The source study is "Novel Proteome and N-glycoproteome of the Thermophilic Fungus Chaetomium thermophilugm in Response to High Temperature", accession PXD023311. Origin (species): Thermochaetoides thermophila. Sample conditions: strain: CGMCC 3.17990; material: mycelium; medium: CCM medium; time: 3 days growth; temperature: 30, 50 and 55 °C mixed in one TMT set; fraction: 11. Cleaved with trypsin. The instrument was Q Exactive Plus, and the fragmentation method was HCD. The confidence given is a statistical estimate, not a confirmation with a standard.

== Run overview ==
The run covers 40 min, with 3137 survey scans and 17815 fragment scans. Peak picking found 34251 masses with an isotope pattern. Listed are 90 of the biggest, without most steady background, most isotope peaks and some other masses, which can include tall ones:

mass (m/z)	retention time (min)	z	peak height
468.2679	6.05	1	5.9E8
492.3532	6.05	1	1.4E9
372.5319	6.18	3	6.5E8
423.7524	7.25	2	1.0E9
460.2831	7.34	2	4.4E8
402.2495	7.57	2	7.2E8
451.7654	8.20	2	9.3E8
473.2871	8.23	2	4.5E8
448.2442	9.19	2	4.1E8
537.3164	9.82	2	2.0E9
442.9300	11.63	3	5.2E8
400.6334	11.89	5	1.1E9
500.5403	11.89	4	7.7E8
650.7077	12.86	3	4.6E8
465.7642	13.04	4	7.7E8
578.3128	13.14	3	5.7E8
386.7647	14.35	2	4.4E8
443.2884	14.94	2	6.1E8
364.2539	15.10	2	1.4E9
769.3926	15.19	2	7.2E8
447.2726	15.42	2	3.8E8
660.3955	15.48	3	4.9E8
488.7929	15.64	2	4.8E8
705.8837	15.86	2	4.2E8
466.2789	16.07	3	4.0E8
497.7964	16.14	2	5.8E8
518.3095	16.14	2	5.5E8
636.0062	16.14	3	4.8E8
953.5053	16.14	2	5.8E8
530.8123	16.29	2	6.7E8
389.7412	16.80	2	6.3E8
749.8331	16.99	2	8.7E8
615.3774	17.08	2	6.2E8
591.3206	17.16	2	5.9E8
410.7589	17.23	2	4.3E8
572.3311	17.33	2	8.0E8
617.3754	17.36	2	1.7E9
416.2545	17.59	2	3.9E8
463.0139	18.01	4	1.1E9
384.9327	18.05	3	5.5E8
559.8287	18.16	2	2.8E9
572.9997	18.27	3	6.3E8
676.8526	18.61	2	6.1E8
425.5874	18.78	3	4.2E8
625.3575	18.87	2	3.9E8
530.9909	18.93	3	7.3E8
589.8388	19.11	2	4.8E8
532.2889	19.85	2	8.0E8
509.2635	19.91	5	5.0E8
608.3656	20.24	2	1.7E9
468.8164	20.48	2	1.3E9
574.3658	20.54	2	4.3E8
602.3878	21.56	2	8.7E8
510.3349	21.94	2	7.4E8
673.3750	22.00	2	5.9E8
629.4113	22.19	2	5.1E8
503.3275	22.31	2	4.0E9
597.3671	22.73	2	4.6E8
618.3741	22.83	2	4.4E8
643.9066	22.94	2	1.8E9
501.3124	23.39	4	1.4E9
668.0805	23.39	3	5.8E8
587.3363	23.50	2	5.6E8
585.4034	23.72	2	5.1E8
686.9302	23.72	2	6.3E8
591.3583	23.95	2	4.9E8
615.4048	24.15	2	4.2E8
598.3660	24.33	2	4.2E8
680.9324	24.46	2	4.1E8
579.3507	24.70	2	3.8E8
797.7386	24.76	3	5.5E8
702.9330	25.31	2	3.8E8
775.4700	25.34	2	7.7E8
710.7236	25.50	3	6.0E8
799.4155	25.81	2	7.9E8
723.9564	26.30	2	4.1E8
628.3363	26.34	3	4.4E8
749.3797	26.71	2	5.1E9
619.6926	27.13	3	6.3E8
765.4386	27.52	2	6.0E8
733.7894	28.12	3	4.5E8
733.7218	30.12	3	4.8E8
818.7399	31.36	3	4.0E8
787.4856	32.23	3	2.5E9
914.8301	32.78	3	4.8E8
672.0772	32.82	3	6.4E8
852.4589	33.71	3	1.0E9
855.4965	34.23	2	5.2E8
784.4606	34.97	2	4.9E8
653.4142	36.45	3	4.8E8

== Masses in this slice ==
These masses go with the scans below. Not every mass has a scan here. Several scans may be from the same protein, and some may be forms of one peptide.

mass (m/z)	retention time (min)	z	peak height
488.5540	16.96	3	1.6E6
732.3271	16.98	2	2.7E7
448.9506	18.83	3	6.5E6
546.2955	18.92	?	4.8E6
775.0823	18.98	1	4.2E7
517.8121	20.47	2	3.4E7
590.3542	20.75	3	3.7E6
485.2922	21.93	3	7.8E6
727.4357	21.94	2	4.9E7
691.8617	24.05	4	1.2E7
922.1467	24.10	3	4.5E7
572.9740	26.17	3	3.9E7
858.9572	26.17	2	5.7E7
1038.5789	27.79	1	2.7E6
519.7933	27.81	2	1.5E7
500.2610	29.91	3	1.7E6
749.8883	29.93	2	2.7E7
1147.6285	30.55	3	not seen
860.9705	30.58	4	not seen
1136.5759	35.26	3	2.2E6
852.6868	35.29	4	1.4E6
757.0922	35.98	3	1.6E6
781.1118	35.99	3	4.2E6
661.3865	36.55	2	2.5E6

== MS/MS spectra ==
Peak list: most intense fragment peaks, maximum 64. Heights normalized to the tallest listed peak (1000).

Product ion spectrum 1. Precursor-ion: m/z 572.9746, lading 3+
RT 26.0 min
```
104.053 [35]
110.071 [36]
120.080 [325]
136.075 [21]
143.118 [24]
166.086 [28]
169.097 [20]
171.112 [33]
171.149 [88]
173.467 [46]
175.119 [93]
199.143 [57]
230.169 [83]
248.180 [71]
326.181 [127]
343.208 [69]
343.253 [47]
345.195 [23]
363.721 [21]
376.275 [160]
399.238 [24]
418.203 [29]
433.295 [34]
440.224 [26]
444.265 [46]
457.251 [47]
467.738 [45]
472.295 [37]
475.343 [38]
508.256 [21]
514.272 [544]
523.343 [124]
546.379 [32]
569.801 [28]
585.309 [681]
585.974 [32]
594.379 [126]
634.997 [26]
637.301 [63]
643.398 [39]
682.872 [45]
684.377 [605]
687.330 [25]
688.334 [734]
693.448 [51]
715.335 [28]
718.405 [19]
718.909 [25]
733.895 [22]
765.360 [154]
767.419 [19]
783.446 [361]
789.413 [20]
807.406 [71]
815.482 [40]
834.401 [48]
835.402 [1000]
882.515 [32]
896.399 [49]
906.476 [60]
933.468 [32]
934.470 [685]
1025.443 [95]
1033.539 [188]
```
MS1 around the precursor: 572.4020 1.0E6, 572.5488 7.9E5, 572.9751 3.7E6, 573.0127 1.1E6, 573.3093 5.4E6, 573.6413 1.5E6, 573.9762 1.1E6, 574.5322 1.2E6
Best candidate: [TMT6plex]-DVEDFVVVAGNPAR (secure)
Protein: Acetyltransferase-like protein (CTHT_0049340, G0SB91, Chaetomium thermophilum)
What each peak is: b5 (835.402); b4 (688.334); b6 (934.470); y6 (585.309); y7 (684.377); y5 (514.272); y8 (783.446); imm. F (120.080); b7 (1033.539); y3-17 (326.181); y1 (175.119); int(VV-28) (171.149); whole tag (230.169); a5 (807.406); y3 (343.208); a6 (906.476); int(VV) (199.143); y4 (457.251); b2 (444.265); int(VA) (171.112); y9 (882.515); y4-17 (440.224); int(VA-28) (143.118); b1 (345.195); int(PA) (169.097)

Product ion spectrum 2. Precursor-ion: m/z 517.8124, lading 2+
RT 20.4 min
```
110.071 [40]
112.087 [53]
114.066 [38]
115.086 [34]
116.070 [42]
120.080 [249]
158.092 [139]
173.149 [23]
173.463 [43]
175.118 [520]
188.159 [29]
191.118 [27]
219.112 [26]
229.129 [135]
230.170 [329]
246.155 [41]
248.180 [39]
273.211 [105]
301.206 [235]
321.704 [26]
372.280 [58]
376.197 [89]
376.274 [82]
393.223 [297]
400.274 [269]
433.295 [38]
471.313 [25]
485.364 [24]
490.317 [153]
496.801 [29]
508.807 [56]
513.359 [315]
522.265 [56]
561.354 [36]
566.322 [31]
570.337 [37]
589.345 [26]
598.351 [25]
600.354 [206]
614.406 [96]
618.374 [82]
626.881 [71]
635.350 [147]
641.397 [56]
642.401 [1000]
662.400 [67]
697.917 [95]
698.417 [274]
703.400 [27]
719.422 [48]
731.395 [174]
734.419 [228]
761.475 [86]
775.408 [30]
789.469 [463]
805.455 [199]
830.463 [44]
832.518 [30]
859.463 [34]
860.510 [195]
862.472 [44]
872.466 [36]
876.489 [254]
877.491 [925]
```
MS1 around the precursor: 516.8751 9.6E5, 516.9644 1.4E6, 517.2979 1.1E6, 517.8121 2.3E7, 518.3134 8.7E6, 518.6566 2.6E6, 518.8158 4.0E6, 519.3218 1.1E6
Best candidate: [TMT6plex]-AVIEFAR (secure)
Protein: Glutamate pyruvate transaminase (CTHT_0044020, G0S8Z8, Chaetomium thermophilum)
What each peak is: b4 (642.401); y1 (175.118); b5 (789.469); whole tag (230.170); b3 (513.359); y3 (393.223); b2 (400.274); imm. F (120.080); b1 (301.206); y6 (734.419); b6 (860.510); y5 (635.350); y1-17 (158.092); y2-17 (229.129); a1 (273.211); a4 (614.406); y3-17 (376.197); a5 (761.475); a2 (372.280); parent-18^2+ (508.807); y4 (522.265); imm. R-17 (112.087); y2 (246.155); int(FA-28) (191.118); int(FA) (219.112); a3 (485.364)

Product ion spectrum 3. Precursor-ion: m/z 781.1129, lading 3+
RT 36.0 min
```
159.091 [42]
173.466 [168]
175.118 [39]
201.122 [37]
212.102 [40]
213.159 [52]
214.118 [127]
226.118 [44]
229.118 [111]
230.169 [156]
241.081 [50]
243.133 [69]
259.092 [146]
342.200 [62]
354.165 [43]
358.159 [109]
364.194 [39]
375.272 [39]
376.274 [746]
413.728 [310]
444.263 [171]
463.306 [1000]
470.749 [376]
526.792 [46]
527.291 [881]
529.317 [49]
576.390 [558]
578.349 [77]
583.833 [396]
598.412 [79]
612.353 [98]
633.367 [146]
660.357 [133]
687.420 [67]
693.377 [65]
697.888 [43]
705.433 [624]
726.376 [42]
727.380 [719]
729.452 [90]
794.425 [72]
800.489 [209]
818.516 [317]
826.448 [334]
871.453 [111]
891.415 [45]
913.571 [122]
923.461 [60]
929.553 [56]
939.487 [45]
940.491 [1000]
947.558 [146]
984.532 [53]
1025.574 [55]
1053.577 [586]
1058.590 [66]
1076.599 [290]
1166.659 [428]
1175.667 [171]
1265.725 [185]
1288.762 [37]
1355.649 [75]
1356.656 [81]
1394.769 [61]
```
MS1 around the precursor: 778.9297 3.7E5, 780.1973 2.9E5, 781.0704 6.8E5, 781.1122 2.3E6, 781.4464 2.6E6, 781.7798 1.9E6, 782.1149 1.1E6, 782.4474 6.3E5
Best candidate: [TMT6plex]-VDPADVNLLVEELELSK[TMT6plex] (secure)
Protein: Nascent polypeptide-associated complex subunit alpha-like UBA domain-containing protein (CTHT_0058830, G0SCY6, Chaetomium thermophilum)
What each peak is: y2 (463.306); b7 (940.491); y1 (376.274); b5 (727.380); y4 (705.433); b8 (1053.577); y3 (576.390); b9 (1166.659); b6 (826.448); y5 (818.516); y7 (1076.599); b10 (1265.725); b2 (444.263); y8 (1175.667); whole tag (230.169); y6 (947.558); int(EE) (259.092); int(VN) (214.118); int(VE) (229.118); int(VEE) (358.159); b4 (612.353); int(EL) (243.133); y4-18 (687.420); y7-18 (1058.590); int(LVE) (342.200); b11 (1394.769); b7-17 (923.461); y6-18 (929.553); a8 (1025.574); int(LV) (213.159); int(EE-18) (241.081); y9 (1288.762); int(LS) (201.122)

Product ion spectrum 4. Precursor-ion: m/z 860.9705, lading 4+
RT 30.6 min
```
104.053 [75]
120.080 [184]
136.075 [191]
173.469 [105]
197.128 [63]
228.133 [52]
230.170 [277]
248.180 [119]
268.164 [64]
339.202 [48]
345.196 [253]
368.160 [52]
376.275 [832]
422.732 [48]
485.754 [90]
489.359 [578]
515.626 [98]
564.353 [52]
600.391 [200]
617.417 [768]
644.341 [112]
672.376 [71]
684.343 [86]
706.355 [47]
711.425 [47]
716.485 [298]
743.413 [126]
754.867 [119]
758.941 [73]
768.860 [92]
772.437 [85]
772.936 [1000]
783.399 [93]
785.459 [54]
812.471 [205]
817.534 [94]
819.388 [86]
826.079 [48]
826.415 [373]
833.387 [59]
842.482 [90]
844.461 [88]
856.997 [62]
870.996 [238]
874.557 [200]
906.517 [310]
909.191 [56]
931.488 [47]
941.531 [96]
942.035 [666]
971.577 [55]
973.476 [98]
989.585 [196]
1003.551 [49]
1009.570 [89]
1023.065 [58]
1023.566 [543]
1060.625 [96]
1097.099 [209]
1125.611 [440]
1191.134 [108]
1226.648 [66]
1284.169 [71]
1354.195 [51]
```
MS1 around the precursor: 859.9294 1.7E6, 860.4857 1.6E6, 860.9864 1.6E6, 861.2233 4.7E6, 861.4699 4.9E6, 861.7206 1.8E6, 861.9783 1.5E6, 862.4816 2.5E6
Best candidate: [TMT6plex]-N[Deamidated]GLEVTSGAQK[TMT6plex]PVAAYFGMADGTVQIK[TMT6plex] (secure)
Protein: Ribose-5-phosphate isomerase (CTHT_0031680, G0S4N8, Chaetomium thermophilum)
What each peak is: b11^2+ (772.936); y1 (376.275); y3 (617.417); b15^2+ (942.035); y2 (489.359); b16^2+ (1023.566); b18^2+ (1125.611); b14^2+ (906.517); y4 (716.485); whole tag (230.170); b1 (345.196); b13^2+ (870.996); b17^2+ (1097.099); y3-17 (600.391); y6 (874.557); y7 (989.585); imm. Y (136.075); imm. F (120.080); b5 (743.413); b4 (644.341); b19^2+ (1191.134); y8 (1060.625); y5 (817.534); b6 (844.461); imm. M (104.053); b21^2+ (1284.169); b20^2+ (1226.648); int(PVA) (268.164); int(PV) (197.128); y7-18 (971.577); int(YFG) (368.160); int(VQ) (228.133); b23-18^2+ (1354.195); int(PVAA) (339.202); b7 (931.488)

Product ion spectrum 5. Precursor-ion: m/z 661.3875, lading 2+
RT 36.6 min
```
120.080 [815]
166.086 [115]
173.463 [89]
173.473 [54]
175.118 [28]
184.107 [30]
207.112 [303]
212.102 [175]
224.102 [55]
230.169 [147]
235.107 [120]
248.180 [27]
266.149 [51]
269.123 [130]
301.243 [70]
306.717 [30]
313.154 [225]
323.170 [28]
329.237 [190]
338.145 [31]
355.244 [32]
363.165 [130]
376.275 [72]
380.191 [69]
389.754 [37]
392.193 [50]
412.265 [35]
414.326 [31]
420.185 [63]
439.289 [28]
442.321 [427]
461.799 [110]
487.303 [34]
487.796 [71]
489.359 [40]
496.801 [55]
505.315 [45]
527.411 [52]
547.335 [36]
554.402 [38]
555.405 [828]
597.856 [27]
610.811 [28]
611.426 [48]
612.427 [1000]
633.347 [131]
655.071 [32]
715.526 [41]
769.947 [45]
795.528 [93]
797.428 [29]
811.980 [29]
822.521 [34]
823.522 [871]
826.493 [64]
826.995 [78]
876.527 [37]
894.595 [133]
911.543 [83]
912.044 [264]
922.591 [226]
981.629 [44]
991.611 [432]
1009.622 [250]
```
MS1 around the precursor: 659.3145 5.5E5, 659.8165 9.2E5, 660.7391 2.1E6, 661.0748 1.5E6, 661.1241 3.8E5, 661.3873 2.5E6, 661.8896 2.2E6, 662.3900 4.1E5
Best candidate: [TMT6plex]-VLIGPNVSFF (secure)
Protein: Acetyltransferase-like protein (CTHT_0049340, G0SB91, Chaetomium thermophilum)
What each peak is: b4 (612.427); b6 (823.522); b3 (555.405); imm. F (120.080); b8-18 (991.611); b2 (442.321); int(SF-28) (207.112); b8 (1009.622); b7 (922.591); y2 (313.154); b1 (329.237); int(PN) (212.102); whole tag (230.169); a7 (894.595); int(GPN) (269.123); int(SF) (235.107); y1 (166.086); a6 (795.528); a1 (301.243); a3 (527.411); a8 (981.629); a2 (414.326); int(PN-28) (184.107)

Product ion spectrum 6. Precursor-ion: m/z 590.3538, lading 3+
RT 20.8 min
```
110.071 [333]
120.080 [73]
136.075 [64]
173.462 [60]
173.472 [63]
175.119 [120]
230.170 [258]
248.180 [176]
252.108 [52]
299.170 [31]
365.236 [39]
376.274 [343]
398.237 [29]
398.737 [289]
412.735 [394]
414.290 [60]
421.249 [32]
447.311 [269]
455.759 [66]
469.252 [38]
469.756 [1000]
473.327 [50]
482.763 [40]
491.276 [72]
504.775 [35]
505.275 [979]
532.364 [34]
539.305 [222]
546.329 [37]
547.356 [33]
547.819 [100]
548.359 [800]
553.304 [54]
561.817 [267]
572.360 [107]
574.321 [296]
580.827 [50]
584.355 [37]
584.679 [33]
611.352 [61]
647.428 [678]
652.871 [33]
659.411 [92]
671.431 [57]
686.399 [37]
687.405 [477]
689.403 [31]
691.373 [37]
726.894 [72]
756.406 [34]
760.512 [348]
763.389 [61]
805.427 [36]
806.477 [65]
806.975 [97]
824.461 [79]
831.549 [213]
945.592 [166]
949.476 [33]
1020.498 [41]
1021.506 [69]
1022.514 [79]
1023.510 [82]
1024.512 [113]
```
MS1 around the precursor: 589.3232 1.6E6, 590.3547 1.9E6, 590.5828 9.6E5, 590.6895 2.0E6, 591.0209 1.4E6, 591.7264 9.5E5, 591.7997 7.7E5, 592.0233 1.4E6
Best candidate: [TMT6plex]-ALC[Carbamidomethyl]LHNALVTAK[TMT6plex] (secure)
Protein: Importin N-terminal domain-containing protein (CTHT_0058700, G0SCX4, Chaetomium thermophilum)
What each peak is: b6^2+ (469.756); b7^2+ (505.275); y3 (548.359); y4 (647.428); b4 (687.405); b5^2+ (412.735); y5 (760.512); y1 (376.274); imm. H (110.071); b3 (574.321); y2 (447.311); b8^2+ (561.817); whole tag (230.170); y6 (831.549); y7 (945.592); a4 (659.411); b5 (824.461); b9^2+ (611.352); b2 (414.290); b8-17^2+ (553.304); int(HN) (252.108); parent-18^3+ (584.355); a3 (546.329); b10-18^2+ (652.871); parent-17^3+ (584.679); int(NAL) (299.170); int(NALV) (398.237)

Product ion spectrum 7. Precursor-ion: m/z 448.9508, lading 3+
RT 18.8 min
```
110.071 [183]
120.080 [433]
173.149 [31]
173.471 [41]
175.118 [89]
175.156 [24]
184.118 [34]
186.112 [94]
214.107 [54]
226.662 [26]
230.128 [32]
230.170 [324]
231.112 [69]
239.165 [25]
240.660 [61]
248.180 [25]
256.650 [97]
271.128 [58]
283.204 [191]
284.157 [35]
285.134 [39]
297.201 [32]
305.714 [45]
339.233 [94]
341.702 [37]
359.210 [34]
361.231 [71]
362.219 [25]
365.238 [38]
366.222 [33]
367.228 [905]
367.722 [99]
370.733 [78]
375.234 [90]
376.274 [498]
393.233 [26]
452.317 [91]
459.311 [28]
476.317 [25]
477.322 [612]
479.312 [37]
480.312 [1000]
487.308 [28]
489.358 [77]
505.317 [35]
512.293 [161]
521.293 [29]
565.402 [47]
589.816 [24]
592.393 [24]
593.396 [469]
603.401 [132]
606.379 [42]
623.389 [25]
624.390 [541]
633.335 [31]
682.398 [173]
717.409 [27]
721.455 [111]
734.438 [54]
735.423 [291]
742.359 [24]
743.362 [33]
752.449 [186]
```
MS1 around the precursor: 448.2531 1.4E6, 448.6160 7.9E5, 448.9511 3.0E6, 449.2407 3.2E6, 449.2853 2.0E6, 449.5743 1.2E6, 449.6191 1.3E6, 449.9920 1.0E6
Best candidate: [TMT6plex]-HLIQFTK[TMT6plex] (secure)
Protein: Importin N-terminal domain-containing protein (CTHT_0058700, G0SCX4, Chaetomium thermophilum)
What each peak is: b2 (480.312); b1 (367.228); y2 (477.322); y3 (624.390); y1 (376.274); b3 (593.396); imm. F (120.080); whole tag (230.170); y4-17 (735.423); y4 (752.449); imm. H (110.071); b4 (721.455); y4-18^2+ (367.722); a1 (339.233); a2 (452.317); b4^2+ (361.231); b2^2+ (240.660); y4-18 (734.438); a3 (565.402); y3-18 (606.379); b1^2+ (184.118); b3^2+ (297.201); y2-18 (459.311); y2^2+ (239.165)

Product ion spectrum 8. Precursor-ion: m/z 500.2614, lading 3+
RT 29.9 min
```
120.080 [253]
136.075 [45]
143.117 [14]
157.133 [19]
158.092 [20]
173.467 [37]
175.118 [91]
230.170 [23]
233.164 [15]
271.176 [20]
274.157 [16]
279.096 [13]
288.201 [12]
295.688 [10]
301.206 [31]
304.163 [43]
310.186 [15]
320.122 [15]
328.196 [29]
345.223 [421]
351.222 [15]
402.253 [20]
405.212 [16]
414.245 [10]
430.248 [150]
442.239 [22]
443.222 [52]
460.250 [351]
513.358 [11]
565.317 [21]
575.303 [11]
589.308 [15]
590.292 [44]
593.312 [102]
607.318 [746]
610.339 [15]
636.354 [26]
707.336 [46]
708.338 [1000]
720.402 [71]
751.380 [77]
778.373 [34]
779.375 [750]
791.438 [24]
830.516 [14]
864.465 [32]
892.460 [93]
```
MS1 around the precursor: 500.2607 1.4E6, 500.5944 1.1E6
Best candidate: [TMT6plex]-AEYDAIFN[Deamidated]GLR (secure)
Protein: Glutamate pyruvate transaminase (CTHT_0044020, G0S8Z8, Chaetomium thermophilum)
What each peak is: b4 (708.338); b5 (779.375); y5 (607.318); y3 (345.223); y4 (460.250); imm. F (120.080); b2 (430.248); b3 (593.312); b6 (892.460); y1 (175.118); a5 (751.380); y6 (720.402); y4-17 (443.222); imm. Y (136.075); y5-17 (590.292); y5^2+ (304.163); a6 (864.465); b1 (301.206); y3-17 (328.196); y7 (791.438); whole tag (230.170); y4-18 (442.239); a3 (565.317); y1-17 (158.092); y2-17 (271.176); a2 (402.253); int(FN[Deamidated]G) (320.122); int(YD) (279.096); y2 (288.201); b3-18 (575.303)

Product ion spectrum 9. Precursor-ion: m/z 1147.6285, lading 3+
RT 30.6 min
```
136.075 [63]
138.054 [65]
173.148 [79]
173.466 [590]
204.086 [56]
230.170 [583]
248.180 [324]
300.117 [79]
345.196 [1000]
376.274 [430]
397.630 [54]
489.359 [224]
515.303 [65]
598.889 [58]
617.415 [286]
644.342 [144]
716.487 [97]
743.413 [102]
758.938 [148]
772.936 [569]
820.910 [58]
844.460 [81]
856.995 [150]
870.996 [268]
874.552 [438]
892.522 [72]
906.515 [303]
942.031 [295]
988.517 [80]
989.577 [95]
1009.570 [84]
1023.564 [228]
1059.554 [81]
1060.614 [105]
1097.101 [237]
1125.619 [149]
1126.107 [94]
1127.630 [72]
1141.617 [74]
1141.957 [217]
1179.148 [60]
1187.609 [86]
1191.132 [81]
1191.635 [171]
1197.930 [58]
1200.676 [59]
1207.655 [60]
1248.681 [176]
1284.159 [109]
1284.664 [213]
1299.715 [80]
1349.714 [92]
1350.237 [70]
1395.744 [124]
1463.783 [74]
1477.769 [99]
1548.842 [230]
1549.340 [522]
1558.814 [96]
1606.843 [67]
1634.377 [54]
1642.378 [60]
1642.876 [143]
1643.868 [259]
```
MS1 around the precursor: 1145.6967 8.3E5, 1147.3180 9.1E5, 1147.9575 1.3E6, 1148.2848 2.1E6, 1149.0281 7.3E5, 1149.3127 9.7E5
The same neutral mass as scan 4, in a different charge state and at about the same time. Recurring here: that scan's b21^2+, y1, y2, y3, y4, y6, y7 and y8.
Best candidate: [TMT6plex]-N[Deamidated]GLEVTSGAQK[TMT6plex]PVAAYFGMADGTVQIK[TMT6plex] (secure)
Protein: Ribose-5-phosphate isomerase (CTHT_0031680, G0S4N8, Chaetomium thermophilum)
What each peak is: b1 (345.196); whole tag (230.170); b11^2+ (772.936); y26^2+ M+1 (1549.340); y6 (874.552); y1 (376.274); b14^2+ (906.515); b15^2+ (942.031); y3 (617.415); b13^2+ (870.996); b17^2+ (1097.101); y26^2+ (1548.842); b16^2+ (1023.564); y2 (489.359); parent-17^3+ (1141.957); b21^2+ M+1 (1284.664); y10 (1248.681); b19^2+ M+1 (1191.635); b18^2+ (1125.619); b4 (644.342); y11 (1395.744); b21^2+ (1284.159); y8 (1060.614); b5 (743.413); y4 (716.487); y12 (1558.814); y7 (989.577); b10 (1187.609); b19^2+ (1191.132); b9 (1059.554); b6 (844.460); b8 (988.517); y24^2+ (1463.783); parent-18^3+ (1141.617); y17^2+ (1127.630); b3 (515.303); imm. Y (136.075)

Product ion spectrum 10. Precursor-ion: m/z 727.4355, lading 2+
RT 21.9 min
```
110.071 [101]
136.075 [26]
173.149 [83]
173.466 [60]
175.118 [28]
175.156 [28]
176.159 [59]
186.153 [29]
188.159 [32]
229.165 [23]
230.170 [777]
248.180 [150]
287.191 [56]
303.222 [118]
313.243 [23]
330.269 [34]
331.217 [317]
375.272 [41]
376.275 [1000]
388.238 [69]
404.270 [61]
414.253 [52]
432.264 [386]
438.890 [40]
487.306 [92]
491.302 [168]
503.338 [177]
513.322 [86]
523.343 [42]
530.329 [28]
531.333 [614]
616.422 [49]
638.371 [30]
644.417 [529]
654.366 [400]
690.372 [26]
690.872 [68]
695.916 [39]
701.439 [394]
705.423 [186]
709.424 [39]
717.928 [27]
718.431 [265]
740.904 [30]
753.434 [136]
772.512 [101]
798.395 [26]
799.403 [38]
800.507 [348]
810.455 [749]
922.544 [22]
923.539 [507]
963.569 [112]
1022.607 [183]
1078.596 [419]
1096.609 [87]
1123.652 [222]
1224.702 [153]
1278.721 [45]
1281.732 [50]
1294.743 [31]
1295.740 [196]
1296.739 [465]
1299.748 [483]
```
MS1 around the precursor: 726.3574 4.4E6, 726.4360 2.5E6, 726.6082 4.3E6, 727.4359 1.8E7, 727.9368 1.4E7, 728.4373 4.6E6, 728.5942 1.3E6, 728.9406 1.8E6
Best candidate: [TMT6plex]-TTVLGVYDK[TMT6plex] (secure)
Protein: Uncharacterized protein (CTHT_0073170, G0SHS2, Chaetomium thermophilum)
What each peak is: y1 (376.275); whole tag (230.170); y5 (810.455); b3 (531.333); b4 (644.417); y6 (923.539); b8 (1078.596); y3 (654.366); b5 (701.439); b2 (432.264); b6 (800.507); b1 (331.217); parent-18^2+ (718.431); y8 (1123.652); y7 (1022.607); a3 (503.338); y2 (491.302); y4 (753.434); a1 (303.222); b7 (963.569); a6 (772.512); b3-18 (513.322); a2 (404.270); b2-18 (414.253); a4 (616.422); imm. Y (136.075)

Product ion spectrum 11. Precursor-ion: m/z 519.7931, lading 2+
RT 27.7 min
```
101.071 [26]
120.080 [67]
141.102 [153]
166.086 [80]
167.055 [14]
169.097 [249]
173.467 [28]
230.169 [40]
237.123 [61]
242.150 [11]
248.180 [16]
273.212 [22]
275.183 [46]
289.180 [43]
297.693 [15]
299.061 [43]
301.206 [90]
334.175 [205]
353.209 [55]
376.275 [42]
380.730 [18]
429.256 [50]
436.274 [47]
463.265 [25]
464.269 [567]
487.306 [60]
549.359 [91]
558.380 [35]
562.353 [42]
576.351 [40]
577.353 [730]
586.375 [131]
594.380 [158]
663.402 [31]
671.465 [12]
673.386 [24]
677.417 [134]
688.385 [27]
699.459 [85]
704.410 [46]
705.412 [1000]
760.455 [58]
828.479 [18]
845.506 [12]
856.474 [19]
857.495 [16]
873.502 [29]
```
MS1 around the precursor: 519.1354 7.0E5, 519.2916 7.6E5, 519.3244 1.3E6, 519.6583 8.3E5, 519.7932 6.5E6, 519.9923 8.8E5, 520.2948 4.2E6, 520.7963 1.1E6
Best candidate: [TMT6plex]-AYIQPAF (secure)
Protein: Nascent polypeptide-associated complex subunit alpha-like UBA domain-containing protein (CTHT_0058830, G0SCY6, Chaetomium thermophilum)
What each peak is: b4 (705.412); b3 (577.353); b2 (464.269); int(PA) (169.097); y3 (334.175); int(PA-28) (141.102); a4 (677.417); a3 (549.359); b1 (301.206); y1 (166.086); imm. F (120.080); y2 (237.123); a2 (436.274); whole tag (230.169); b6 (873.502); b4-17 (688.385); imm. Q (101.071); a1 (273.212); b6-17 (856.474); a6 (845.506); int(IQ) (242.150)

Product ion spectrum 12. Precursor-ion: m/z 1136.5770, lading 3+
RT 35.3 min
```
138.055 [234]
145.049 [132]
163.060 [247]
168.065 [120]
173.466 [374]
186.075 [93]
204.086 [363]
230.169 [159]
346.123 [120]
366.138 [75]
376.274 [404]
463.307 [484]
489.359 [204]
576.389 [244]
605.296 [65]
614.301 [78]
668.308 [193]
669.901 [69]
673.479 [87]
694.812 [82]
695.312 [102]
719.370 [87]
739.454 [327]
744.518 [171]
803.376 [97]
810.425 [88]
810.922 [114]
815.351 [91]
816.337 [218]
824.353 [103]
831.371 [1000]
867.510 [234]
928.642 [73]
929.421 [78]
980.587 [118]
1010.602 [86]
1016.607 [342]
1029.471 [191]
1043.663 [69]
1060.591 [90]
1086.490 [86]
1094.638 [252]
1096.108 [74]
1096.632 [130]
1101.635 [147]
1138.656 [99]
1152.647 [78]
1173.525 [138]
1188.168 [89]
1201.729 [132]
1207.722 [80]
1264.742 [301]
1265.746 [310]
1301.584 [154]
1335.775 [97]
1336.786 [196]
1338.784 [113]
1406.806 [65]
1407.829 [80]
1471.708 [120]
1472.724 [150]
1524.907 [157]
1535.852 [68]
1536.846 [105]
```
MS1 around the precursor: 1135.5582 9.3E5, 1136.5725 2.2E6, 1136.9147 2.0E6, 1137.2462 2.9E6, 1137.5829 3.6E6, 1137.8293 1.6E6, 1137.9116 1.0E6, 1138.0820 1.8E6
Best candidate: [TMT6plex]-MC[Carbamidomethyl]FYPTGSQSEELIEAAGLNLQYISK[TMT6plex] (secure)
Protein: Ribose-5-phosphate isomerase (CTHT_0031680, G0S4N8, Chaetomium thermophilum)
What each peak is: b4 (831.371); y2 (463.307); y1 (376.274); y4 (739.454); y9 M+1 (1265.746); y9 (1264.742); y7 (1094.638); y3 (576.389); y5 (867.510); b3 (668.308); b6 (1029.471); whole tag (230.169); b9 (1301.584); b8 (1173.525); int(SEE) (346.123); y6 (980.587); y12 M+1 (1536.846); y10 (1335.775); a4 (803.376); b7 (1086.490); y8 (1207.722); y12 (1535.852); y11 (1406.806)

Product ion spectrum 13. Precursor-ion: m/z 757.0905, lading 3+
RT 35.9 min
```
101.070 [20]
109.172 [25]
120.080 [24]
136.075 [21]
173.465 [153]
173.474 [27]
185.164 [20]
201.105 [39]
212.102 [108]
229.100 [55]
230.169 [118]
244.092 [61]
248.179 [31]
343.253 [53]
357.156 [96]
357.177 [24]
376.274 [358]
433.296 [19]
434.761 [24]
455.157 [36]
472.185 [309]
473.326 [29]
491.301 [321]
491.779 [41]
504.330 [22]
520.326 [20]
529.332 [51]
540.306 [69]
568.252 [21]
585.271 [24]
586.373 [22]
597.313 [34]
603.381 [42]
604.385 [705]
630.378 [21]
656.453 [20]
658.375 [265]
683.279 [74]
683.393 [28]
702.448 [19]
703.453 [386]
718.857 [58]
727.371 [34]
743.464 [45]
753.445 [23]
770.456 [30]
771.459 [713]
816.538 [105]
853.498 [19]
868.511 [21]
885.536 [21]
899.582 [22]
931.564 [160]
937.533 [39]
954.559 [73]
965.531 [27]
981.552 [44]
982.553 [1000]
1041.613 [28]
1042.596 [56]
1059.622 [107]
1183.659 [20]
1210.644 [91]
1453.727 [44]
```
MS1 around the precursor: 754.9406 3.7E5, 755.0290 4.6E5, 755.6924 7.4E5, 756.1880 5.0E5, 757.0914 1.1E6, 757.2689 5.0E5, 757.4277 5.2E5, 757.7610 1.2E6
Best candidate: [TMT6plex]-LWELPNPMQDLVLDK[TMT6plex] (secure)
Protein: Importin N-terminal domain-containing protein (CTHT_0058700, G0SCX4, Chaetomium thermophilum)
What each peak is: b6 (982.553); b4 (771.459); y3 (604.385); y4 (703.453); y1 (376.274); y2 (491.301); int(PMQD) (472.185); b3 (658.375); y6 (931.564); whole tag (230.169); int(PN) (212.102); y7 (1059.622); y5 (816.538); int(PMQ) (357.156); b8 (1210.644); int(PNPMQD) (683.279); a6 (954.559); int(QD) (244.092); y7-17 (1042.596); int(PM) (229.100); b1 (343.253); b2 (529.332); a4 (743.464); b10 (1453.727); int(PM-28) (201.105); y7-18 (1041.613); b6-17 (965.531); int(PMQDL) (585.271); int(QDL) (357.177); b4-18 (753.445); y3-18 (586.373); b5 (868.511); int(PNPMQ) (568.252); a3 (630.378); imm. Q (101.070)

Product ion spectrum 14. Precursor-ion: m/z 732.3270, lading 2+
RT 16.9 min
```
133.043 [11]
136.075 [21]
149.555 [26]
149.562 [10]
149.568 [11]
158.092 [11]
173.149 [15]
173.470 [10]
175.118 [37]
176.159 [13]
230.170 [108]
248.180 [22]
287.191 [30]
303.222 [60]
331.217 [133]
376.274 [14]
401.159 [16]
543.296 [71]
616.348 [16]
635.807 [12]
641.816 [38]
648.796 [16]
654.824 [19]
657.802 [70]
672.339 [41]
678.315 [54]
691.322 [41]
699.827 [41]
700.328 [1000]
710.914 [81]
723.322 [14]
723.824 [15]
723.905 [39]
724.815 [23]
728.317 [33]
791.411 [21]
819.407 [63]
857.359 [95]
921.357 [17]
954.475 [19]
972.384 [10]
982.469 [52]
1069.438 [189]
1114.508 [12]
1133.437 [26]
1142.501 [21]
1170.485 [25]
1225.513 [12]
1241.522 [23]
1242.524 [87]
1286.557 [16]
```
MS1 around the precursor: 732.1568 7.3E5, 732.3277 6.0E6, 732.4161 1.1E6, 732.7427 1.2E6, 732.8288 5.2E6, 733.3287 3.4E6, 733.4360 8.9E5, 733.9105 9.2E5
Best candidate: [TMT6plex]-TPDEFYC[Carbamidomethyl]M[Oxidation]R (secure)
Protein: Glutamate pyruvate transaminase (CTHT_0044020, G0S8Z8, Chaetomium thermophilum)
What each peak is: parent-64^2+ (700.328); y8-64 (1069.438); b1 (331.217); whole tag (230.170); y6-64 (857.359); b3 (543.296); b5 (819.407); a1 (303.222); b6 (982.469); b4 (672.339); y1 (175.118); y5-64 (728.317); y8 (1133.437); b7 (1142.501); a5 (791.411); imm. Y (136.075); a6 (954.475); y6 (921.357); parent-18^2+ M+1 (723.824); parent-18^2+ (723.322); a7 (1114.508); imm. C(cam) (133.043); y1-17 (158.092); y7-64 (972.384)

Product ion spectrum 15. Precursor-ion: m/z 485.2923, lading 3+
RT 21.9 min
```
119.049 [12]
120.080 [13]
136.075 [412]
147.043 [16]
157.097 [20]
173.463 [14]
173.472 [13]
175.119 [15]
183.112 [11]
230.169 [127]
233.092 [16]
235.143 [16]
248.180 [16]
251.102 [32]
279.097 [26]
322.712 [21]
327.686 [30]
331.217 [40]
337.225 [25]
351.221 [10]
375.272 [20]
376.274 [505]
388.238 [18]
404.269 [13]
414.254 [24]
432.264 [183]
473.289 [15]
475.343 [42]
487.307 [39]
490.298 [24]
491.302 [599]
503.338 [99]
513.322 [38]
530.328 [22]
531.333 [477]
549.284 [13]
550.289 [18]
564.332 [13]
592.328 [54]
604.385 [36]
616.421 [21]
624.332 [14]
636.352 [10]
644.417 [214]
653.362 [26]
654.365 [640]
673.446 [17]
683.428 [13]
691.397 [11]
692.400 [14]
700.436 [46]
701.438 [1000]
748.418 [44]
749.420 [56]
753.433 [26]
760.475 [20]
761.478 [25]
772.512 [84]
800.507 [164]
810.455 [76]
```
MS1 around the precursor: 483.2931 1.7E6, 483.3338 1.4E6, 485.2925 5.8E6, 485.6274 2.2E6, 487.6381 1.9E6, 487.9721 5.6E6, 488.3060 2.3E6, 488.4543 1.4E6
The same neutral mass as scan 10, at another charge and at about the same time. Recurring here: scan 10's b4, b5, b6, y1, y2, y3, y4 and y5.
Best candidate: [TMT6plex]-TTVLGVYDK[TMT6plex] (secure)
Protein: Uncharacterized protein (CTHT_0073170, G0SHS2, Chaetomium thermophilum)
What each peak is: b5 (701.438); y3 (654.365); y2 (491.302); y1 (376.274); b3 (531.333); imm. Y (136.075); b4 (644.417); b2 (432.264); b6 (800.507); whole tag (230.169); a3 (503.338); a6 (772.512); y5 (810.455); b1 (331.217); b3-18 (513.322); int(YD-28) (251.102); y3^2+ (327.686); int(YD) (279.097); y4 (753.433); b2-18 (414.254); a4 (616.421); int(GV) (157.097); a5 (673.446); y2-18 (473.289); a2 (404.269); b5-18 (683.428); y3-18 (636.352)
Probable second peptide in the scan: [TMT6plex]-FNTVGVEVK[TMT6plex]/3 at m/z 484.29, with y2 (475.343); b3 (592.328); y3 (604.385); b4 (691.397); b5 (748.418); y5 (760.475)

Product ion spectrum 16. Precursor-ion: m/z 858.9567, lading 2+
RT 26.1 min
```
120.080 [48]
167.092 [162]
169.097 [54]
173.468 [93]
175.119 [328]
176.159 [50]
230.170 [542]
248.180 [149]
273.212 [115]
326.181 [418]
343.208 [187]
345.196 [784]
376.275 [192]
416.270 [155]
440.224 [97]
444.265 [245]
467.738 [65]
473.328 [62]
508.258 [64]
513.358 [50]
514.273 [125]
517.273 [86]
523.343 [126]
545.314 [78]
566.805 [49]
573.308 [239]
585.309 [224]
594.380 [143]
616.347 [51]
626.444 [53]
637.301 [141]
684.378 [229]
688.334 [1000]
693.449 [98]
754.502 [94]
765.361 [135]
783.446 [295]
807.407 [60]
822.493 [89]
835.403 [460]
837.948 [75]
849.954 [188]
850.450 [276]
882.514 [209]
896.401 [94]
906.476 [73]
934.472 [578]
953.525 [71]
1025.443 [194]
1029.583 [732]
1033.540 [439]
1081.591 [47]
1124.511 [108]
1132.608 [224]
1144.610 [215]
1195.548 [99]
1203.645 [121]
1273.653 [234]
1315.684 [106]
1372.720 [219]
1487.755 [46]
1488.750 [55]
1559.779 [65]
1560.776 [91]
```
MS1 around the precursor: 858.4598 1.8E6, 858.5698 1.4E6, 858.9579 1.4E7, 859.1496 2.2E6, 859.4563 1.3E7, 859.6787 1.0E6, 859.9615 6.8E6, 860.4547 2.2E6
Same neutral mass as scan 1, at another charge and at about the same time. The peaks in common include that scan's b7, y1, y3, y5, y6, y7, y8 and y9.
Best candidate: [TMT6plex]-DVEDFVVVAGNPAR (secure)
Protein: Acetyltransferase-like protein (CTHT_0049340, G0SB91, Chaetomium thermophilum)
What each peak is: b4 (688.334); b1 (345.196); y10 (1029.583); b6 (934.472); whole tag (230.170); b5 (835.403); b7 (1033.540); y3-17 (326.181); y1 (175.119); y8 (783.446); parent-17^2+ (850.450); b2 (444.265); b3 (573.308); y12 (1273.653); y7 (684.378); y6 (585.309); b8 (1132.608); y13 (1372.720); y11 (1144.610); y9 (882.514); parent-18^2+ (849.954); y3 (343.208); a2 (416.270); y5 (514.273); b9 (1203.645); y4-17 (440.224); a3 (545.314); a6 (906.476); a5 (807.407); int(PA) (169.097); imm. F (120.080)

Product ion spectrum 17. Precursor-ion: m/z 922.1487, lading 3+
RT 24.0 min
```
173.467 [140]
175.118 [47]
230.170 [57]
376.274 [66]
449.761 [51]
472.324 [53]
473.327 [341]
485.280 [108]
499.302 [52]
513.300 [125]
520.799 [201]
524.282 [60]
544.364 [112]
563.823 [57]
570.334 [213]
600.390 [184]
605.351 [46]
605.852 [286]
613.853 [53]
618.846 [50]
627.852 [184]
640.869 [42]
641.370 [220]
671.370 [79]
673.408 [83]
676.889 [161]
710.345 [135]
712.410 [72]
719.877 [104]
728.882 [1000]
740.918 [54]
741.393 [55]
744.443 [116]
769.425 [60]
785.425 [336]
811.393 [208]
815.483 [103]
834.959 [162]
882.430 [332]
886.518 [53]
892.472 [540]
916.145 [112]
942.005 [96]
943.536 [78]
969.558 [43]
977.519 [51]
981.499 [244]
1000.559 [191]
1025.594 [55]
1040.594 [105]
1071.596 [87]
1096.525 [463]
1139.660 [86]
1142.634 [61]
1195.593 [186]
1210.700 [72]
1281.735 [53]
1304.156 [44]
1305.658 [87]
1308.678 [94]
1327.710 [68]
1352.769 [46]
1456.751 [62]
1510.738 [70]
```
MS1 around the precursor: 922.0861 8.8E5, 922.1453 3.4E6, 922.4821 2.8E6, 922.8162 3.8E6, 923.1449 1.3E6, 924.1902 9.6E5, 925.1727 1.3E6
Best candidate: [TMT6plex]-GRPGTVVETQSDLVDVATGEVYSR (secure)
Protein: Uncharacterized protein (CTHT_0073170, G0SHS2, Chaetomium thermophilum)
What each peak is: b12^2+ (728.882); b15^2+ (892.472); y10 (1096.525); b13^2+ (785.425); y8 (882.430); y9 (981.499); y7 (811.393); y11 (1195.593); b10^2+ (627.852); b14^2+ (834.959); y6 (710.345); b8^2+ (513.300); parent-18^3+ (916.145); b12-18^2+ (719.877); b16^2+ (942.005); y12 (1308.678); b11^2+ (671.370); y14 (1510.738); b12 (1456.751); y4 (524.282); whole tag (230.170); b9^2+ (563.823); b8 (1025.594); b17^2+ (977.519); b10-18^2+ (618.846); y1 (175.118)

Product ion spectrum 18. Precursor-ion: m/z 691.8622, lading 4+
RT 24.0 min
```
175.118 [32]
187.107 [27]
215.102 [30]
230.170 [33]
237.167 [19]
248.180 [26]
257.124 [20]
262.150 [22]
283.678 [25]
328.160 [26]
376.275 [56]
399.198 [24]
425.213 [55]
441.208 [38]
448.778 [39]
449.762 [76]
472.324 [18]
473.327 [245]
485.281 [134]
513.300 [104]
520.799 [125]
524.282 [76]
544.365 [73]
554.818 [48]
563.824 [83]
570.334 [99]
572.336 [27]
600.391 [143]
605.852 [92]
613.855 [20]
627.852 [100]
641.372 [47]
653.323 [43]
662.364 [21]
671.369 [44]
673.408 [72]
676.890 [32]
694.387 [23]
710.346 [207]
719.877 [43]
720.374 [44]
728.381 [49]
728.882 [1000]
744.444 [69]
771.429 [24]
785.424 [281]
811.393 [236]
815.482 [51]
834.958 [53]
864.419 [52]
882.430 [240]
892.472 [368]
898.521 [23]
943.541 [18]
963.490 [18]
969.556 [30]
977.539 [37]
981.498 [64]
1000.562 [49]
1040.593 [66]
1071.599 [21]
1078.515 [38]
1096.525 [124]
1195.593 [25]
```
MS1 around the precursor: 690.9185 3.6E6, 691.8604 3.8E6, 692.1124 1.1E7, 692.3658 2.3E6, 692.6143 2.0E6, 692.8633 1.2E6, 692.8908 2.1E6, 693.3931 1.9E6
Same neutral mass as scan 17, at another charge and at about the same time. The peaks in common include that scan's y1, y4, y6, y7, y8, y9, y10 and y11.
Best candidate: [TMT6plex]-GRPGTVVETQSDLVDVATGEVYSR (secure)
Protein: Uncharacterized protein (CTHT_0073170, G0SHS2, Chaetomium thermophilum)
What each peak is: b12^2+ (728.882); b15^2+ (892.472); b13^2+ (785.424); y8 (882.430); y7 (811.393); y6 (710.346); y10 (1096.525); b8^2+ (513.300); b10^2+ (627.852); b9^2+ (563.824); y4 (524.282); y9 (981.498); y3 (425.213); b14^2+ (834.958); y8-18 (864.419); b9-18^2+ (554.818); b12-17^2+ (720.374); b11^2+ (671.369); b12-18^2+ (719.877); y5 (653.323); b7^2+ (448.778); y10-18 (1078.515); whole tag (230.170); y1 (175.118); int(VD) (215.102); int(VD-28) (187.107); y11 (1195.593); y2 (262.150); b11-18^2+ (662.364); y9-18 (963.490)

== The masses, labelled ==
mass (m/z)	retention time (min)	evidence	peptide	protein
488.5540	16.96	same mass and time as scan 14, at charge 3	[TMT6plex]-TPDEFYC[Carbamidomethyl]M[Oxidation]R	Glutamate pyruvate transaminase (G0S8Z8)
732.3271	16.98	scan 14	[TMT6plex]-TPDEFYC[Carbamidomethyl]M[Oxidation]R	Glutamate pyruvate transaminase (G0S8Z8)
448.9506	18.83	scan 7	[TMT6plex]-HLIQFTK[TMT6plex]	Importin N-terminal domain-containing protein (G0SCX4)
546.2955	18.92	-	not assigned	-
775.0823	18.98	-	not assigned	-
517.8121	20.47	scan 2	[TMT6plex]-AVIEFAR	Glutamate pyruvate transaminase (G0S8Z8)
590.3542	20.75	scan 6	[TMT6plex]-ALC[Carbamidomethyl]LHNALVTAK[TMT6plex]	Importin N-terminal domain-containing protein (G0SCX4)
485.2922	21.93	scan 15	[TMT6plex]-TTVLGVYDK[TMT6plex]	Uncharacterized protein (G0SHS2)
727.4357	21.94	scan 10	[TMT6plex]-TTVLGVYDK[TMT6plex]	Uncharacterized protein (G0SHS2)
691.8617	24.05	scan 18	[TMT6plex]-GRPGTVVETQSDLVDVATGEVYSR	Uncharacterized protein (G0SHS2)
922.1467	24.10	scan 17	[TMT6plex]-GRPGTVVETQSDLVDVATGEVYSR	Uncharacterized protein (G0SHS2)
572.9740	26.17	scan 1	[TMT6plex]-DVEDFVVVAGNPAR	Acetyltransferase-like protein (G0SB91)
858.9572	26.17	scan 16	[TMT6plex]-DVEDFVVVAGNPAR	Acetyltransferase-like protein (G0SB91)
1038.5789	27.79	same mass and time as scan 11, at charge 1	[TMT6plex]-AYIQPAF	Nascent polypeptide-associated complex subunit alpha-like UBA domain-containing protein (G0SCY6)
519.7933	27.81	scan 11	[TMT6plex]-AYIQPAF	Nascent polypeptide-associated complex subunit alpha-like UBA domain-containing protein (G0SCY6)
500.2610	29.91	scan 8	[TMT6plex]-AEYDAIFN[Deamidated]GLR	Glutamate pyruvate transaminase (G0S8Z8)
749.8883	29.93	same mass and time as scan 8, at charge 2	[TMT6plex]-AEYDAIFN[Deamidated]GLR	Glutamate pyruvate transaminase (G0S8Z8)
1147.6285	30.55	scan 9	[TMT6plex]-N[Deamidated]GLEVTSGAQK[TMT6plex]PVAAYFGMADGTVQIK[TMT6plex]	Ribose-5-phosphate isomerase (G0S4N8)
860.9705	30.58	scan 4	[TMT6plex]-N[Deamidated]GLEVTSGAQK[TMT6plex]PVAAYFGMADGTVQIK[TMT6plex]	Ribose-5-phosphate isomerase (G0S4N8)
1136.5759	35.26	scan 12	[TMT6plex]-MC[Carbamidomethyl]FYPTGSQSEELIEAAGLNLQYISK[TMT6plex]	Ribose-5-phosphate isomerase (G0S4N8)
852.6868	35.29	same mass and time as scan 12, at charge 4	[TMT6plex]-MC[Carbamidomethyl]FYPTGSQSEELIEAAGLNLQYISK[TMT6plex]	Ribose-5-phosphate isomerase (G0S4N8)
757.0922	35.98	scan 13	[TMT6plex]-LWELPNPMQDLVLDK[TMT6plex]	Importin N-terminal domain-containing protein (G0SCX4)
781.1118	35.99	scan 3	[TMT6plex]-VDPADVNLLVEELELSK[TMT6plex]	Nascent polypeptide-associated complex subunit alpha-like UBA domain-containing protein (G0SCY6)
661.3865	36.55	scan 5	[TMT6plex]-VLIGPNVSFF	Acetyltransferase-like protein (G0SB91)

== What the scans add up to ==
- Scans 1, 5 and 16: 2 peptides of Acetyltransferase-like protein (CTHT_0049340, G0SB91, Chaetomium thermophilum). These scans cover residues 124-133 and 191-204 of its 226 residues.
- Scans 2, 8 and 14: 3 peptides of Glutamate pyruvate transaminase (CTHT_0044020, G0S8Z8, Chaetomium thermophilum). These scans cover residues 250-256, 371-381 and 428-436 of its 488 residues.
- Scans 3 and 11: 2 peptides of Nascent polypeptide-associated complex subunit alpha-like UBA domain-containing protein (CTHT_0058830, G0SCY6, Chaetomium thermophilum). These scans cover residues 84-100 and 120-126 of its 126 residues.
- Scans 4, 9 and 12: 2 peptides of Ribose-5-phosphate isomerase (CTHT_0031680, G0S4N8, Chaetomium thermophilum). These scans cover residues 68-93 and 252-278 of its 283 residues.
- Scans 6, 7 and 13: 3 peptides of Importin N-terminal domain-containing protein (CTHT_0058700, G0SCX4, Chaetomium thermophilum). These scans cover residues 115-126, 286-292 and 922-936 of its 1045 residues.
- Scans 10, 15, 17 and 18: 2 peptides of Uncharacterized protein (CTHT_0073170, G0SHS2, Chaetomium thermophilum). These scans cover residues 115-147 of its 310 residues.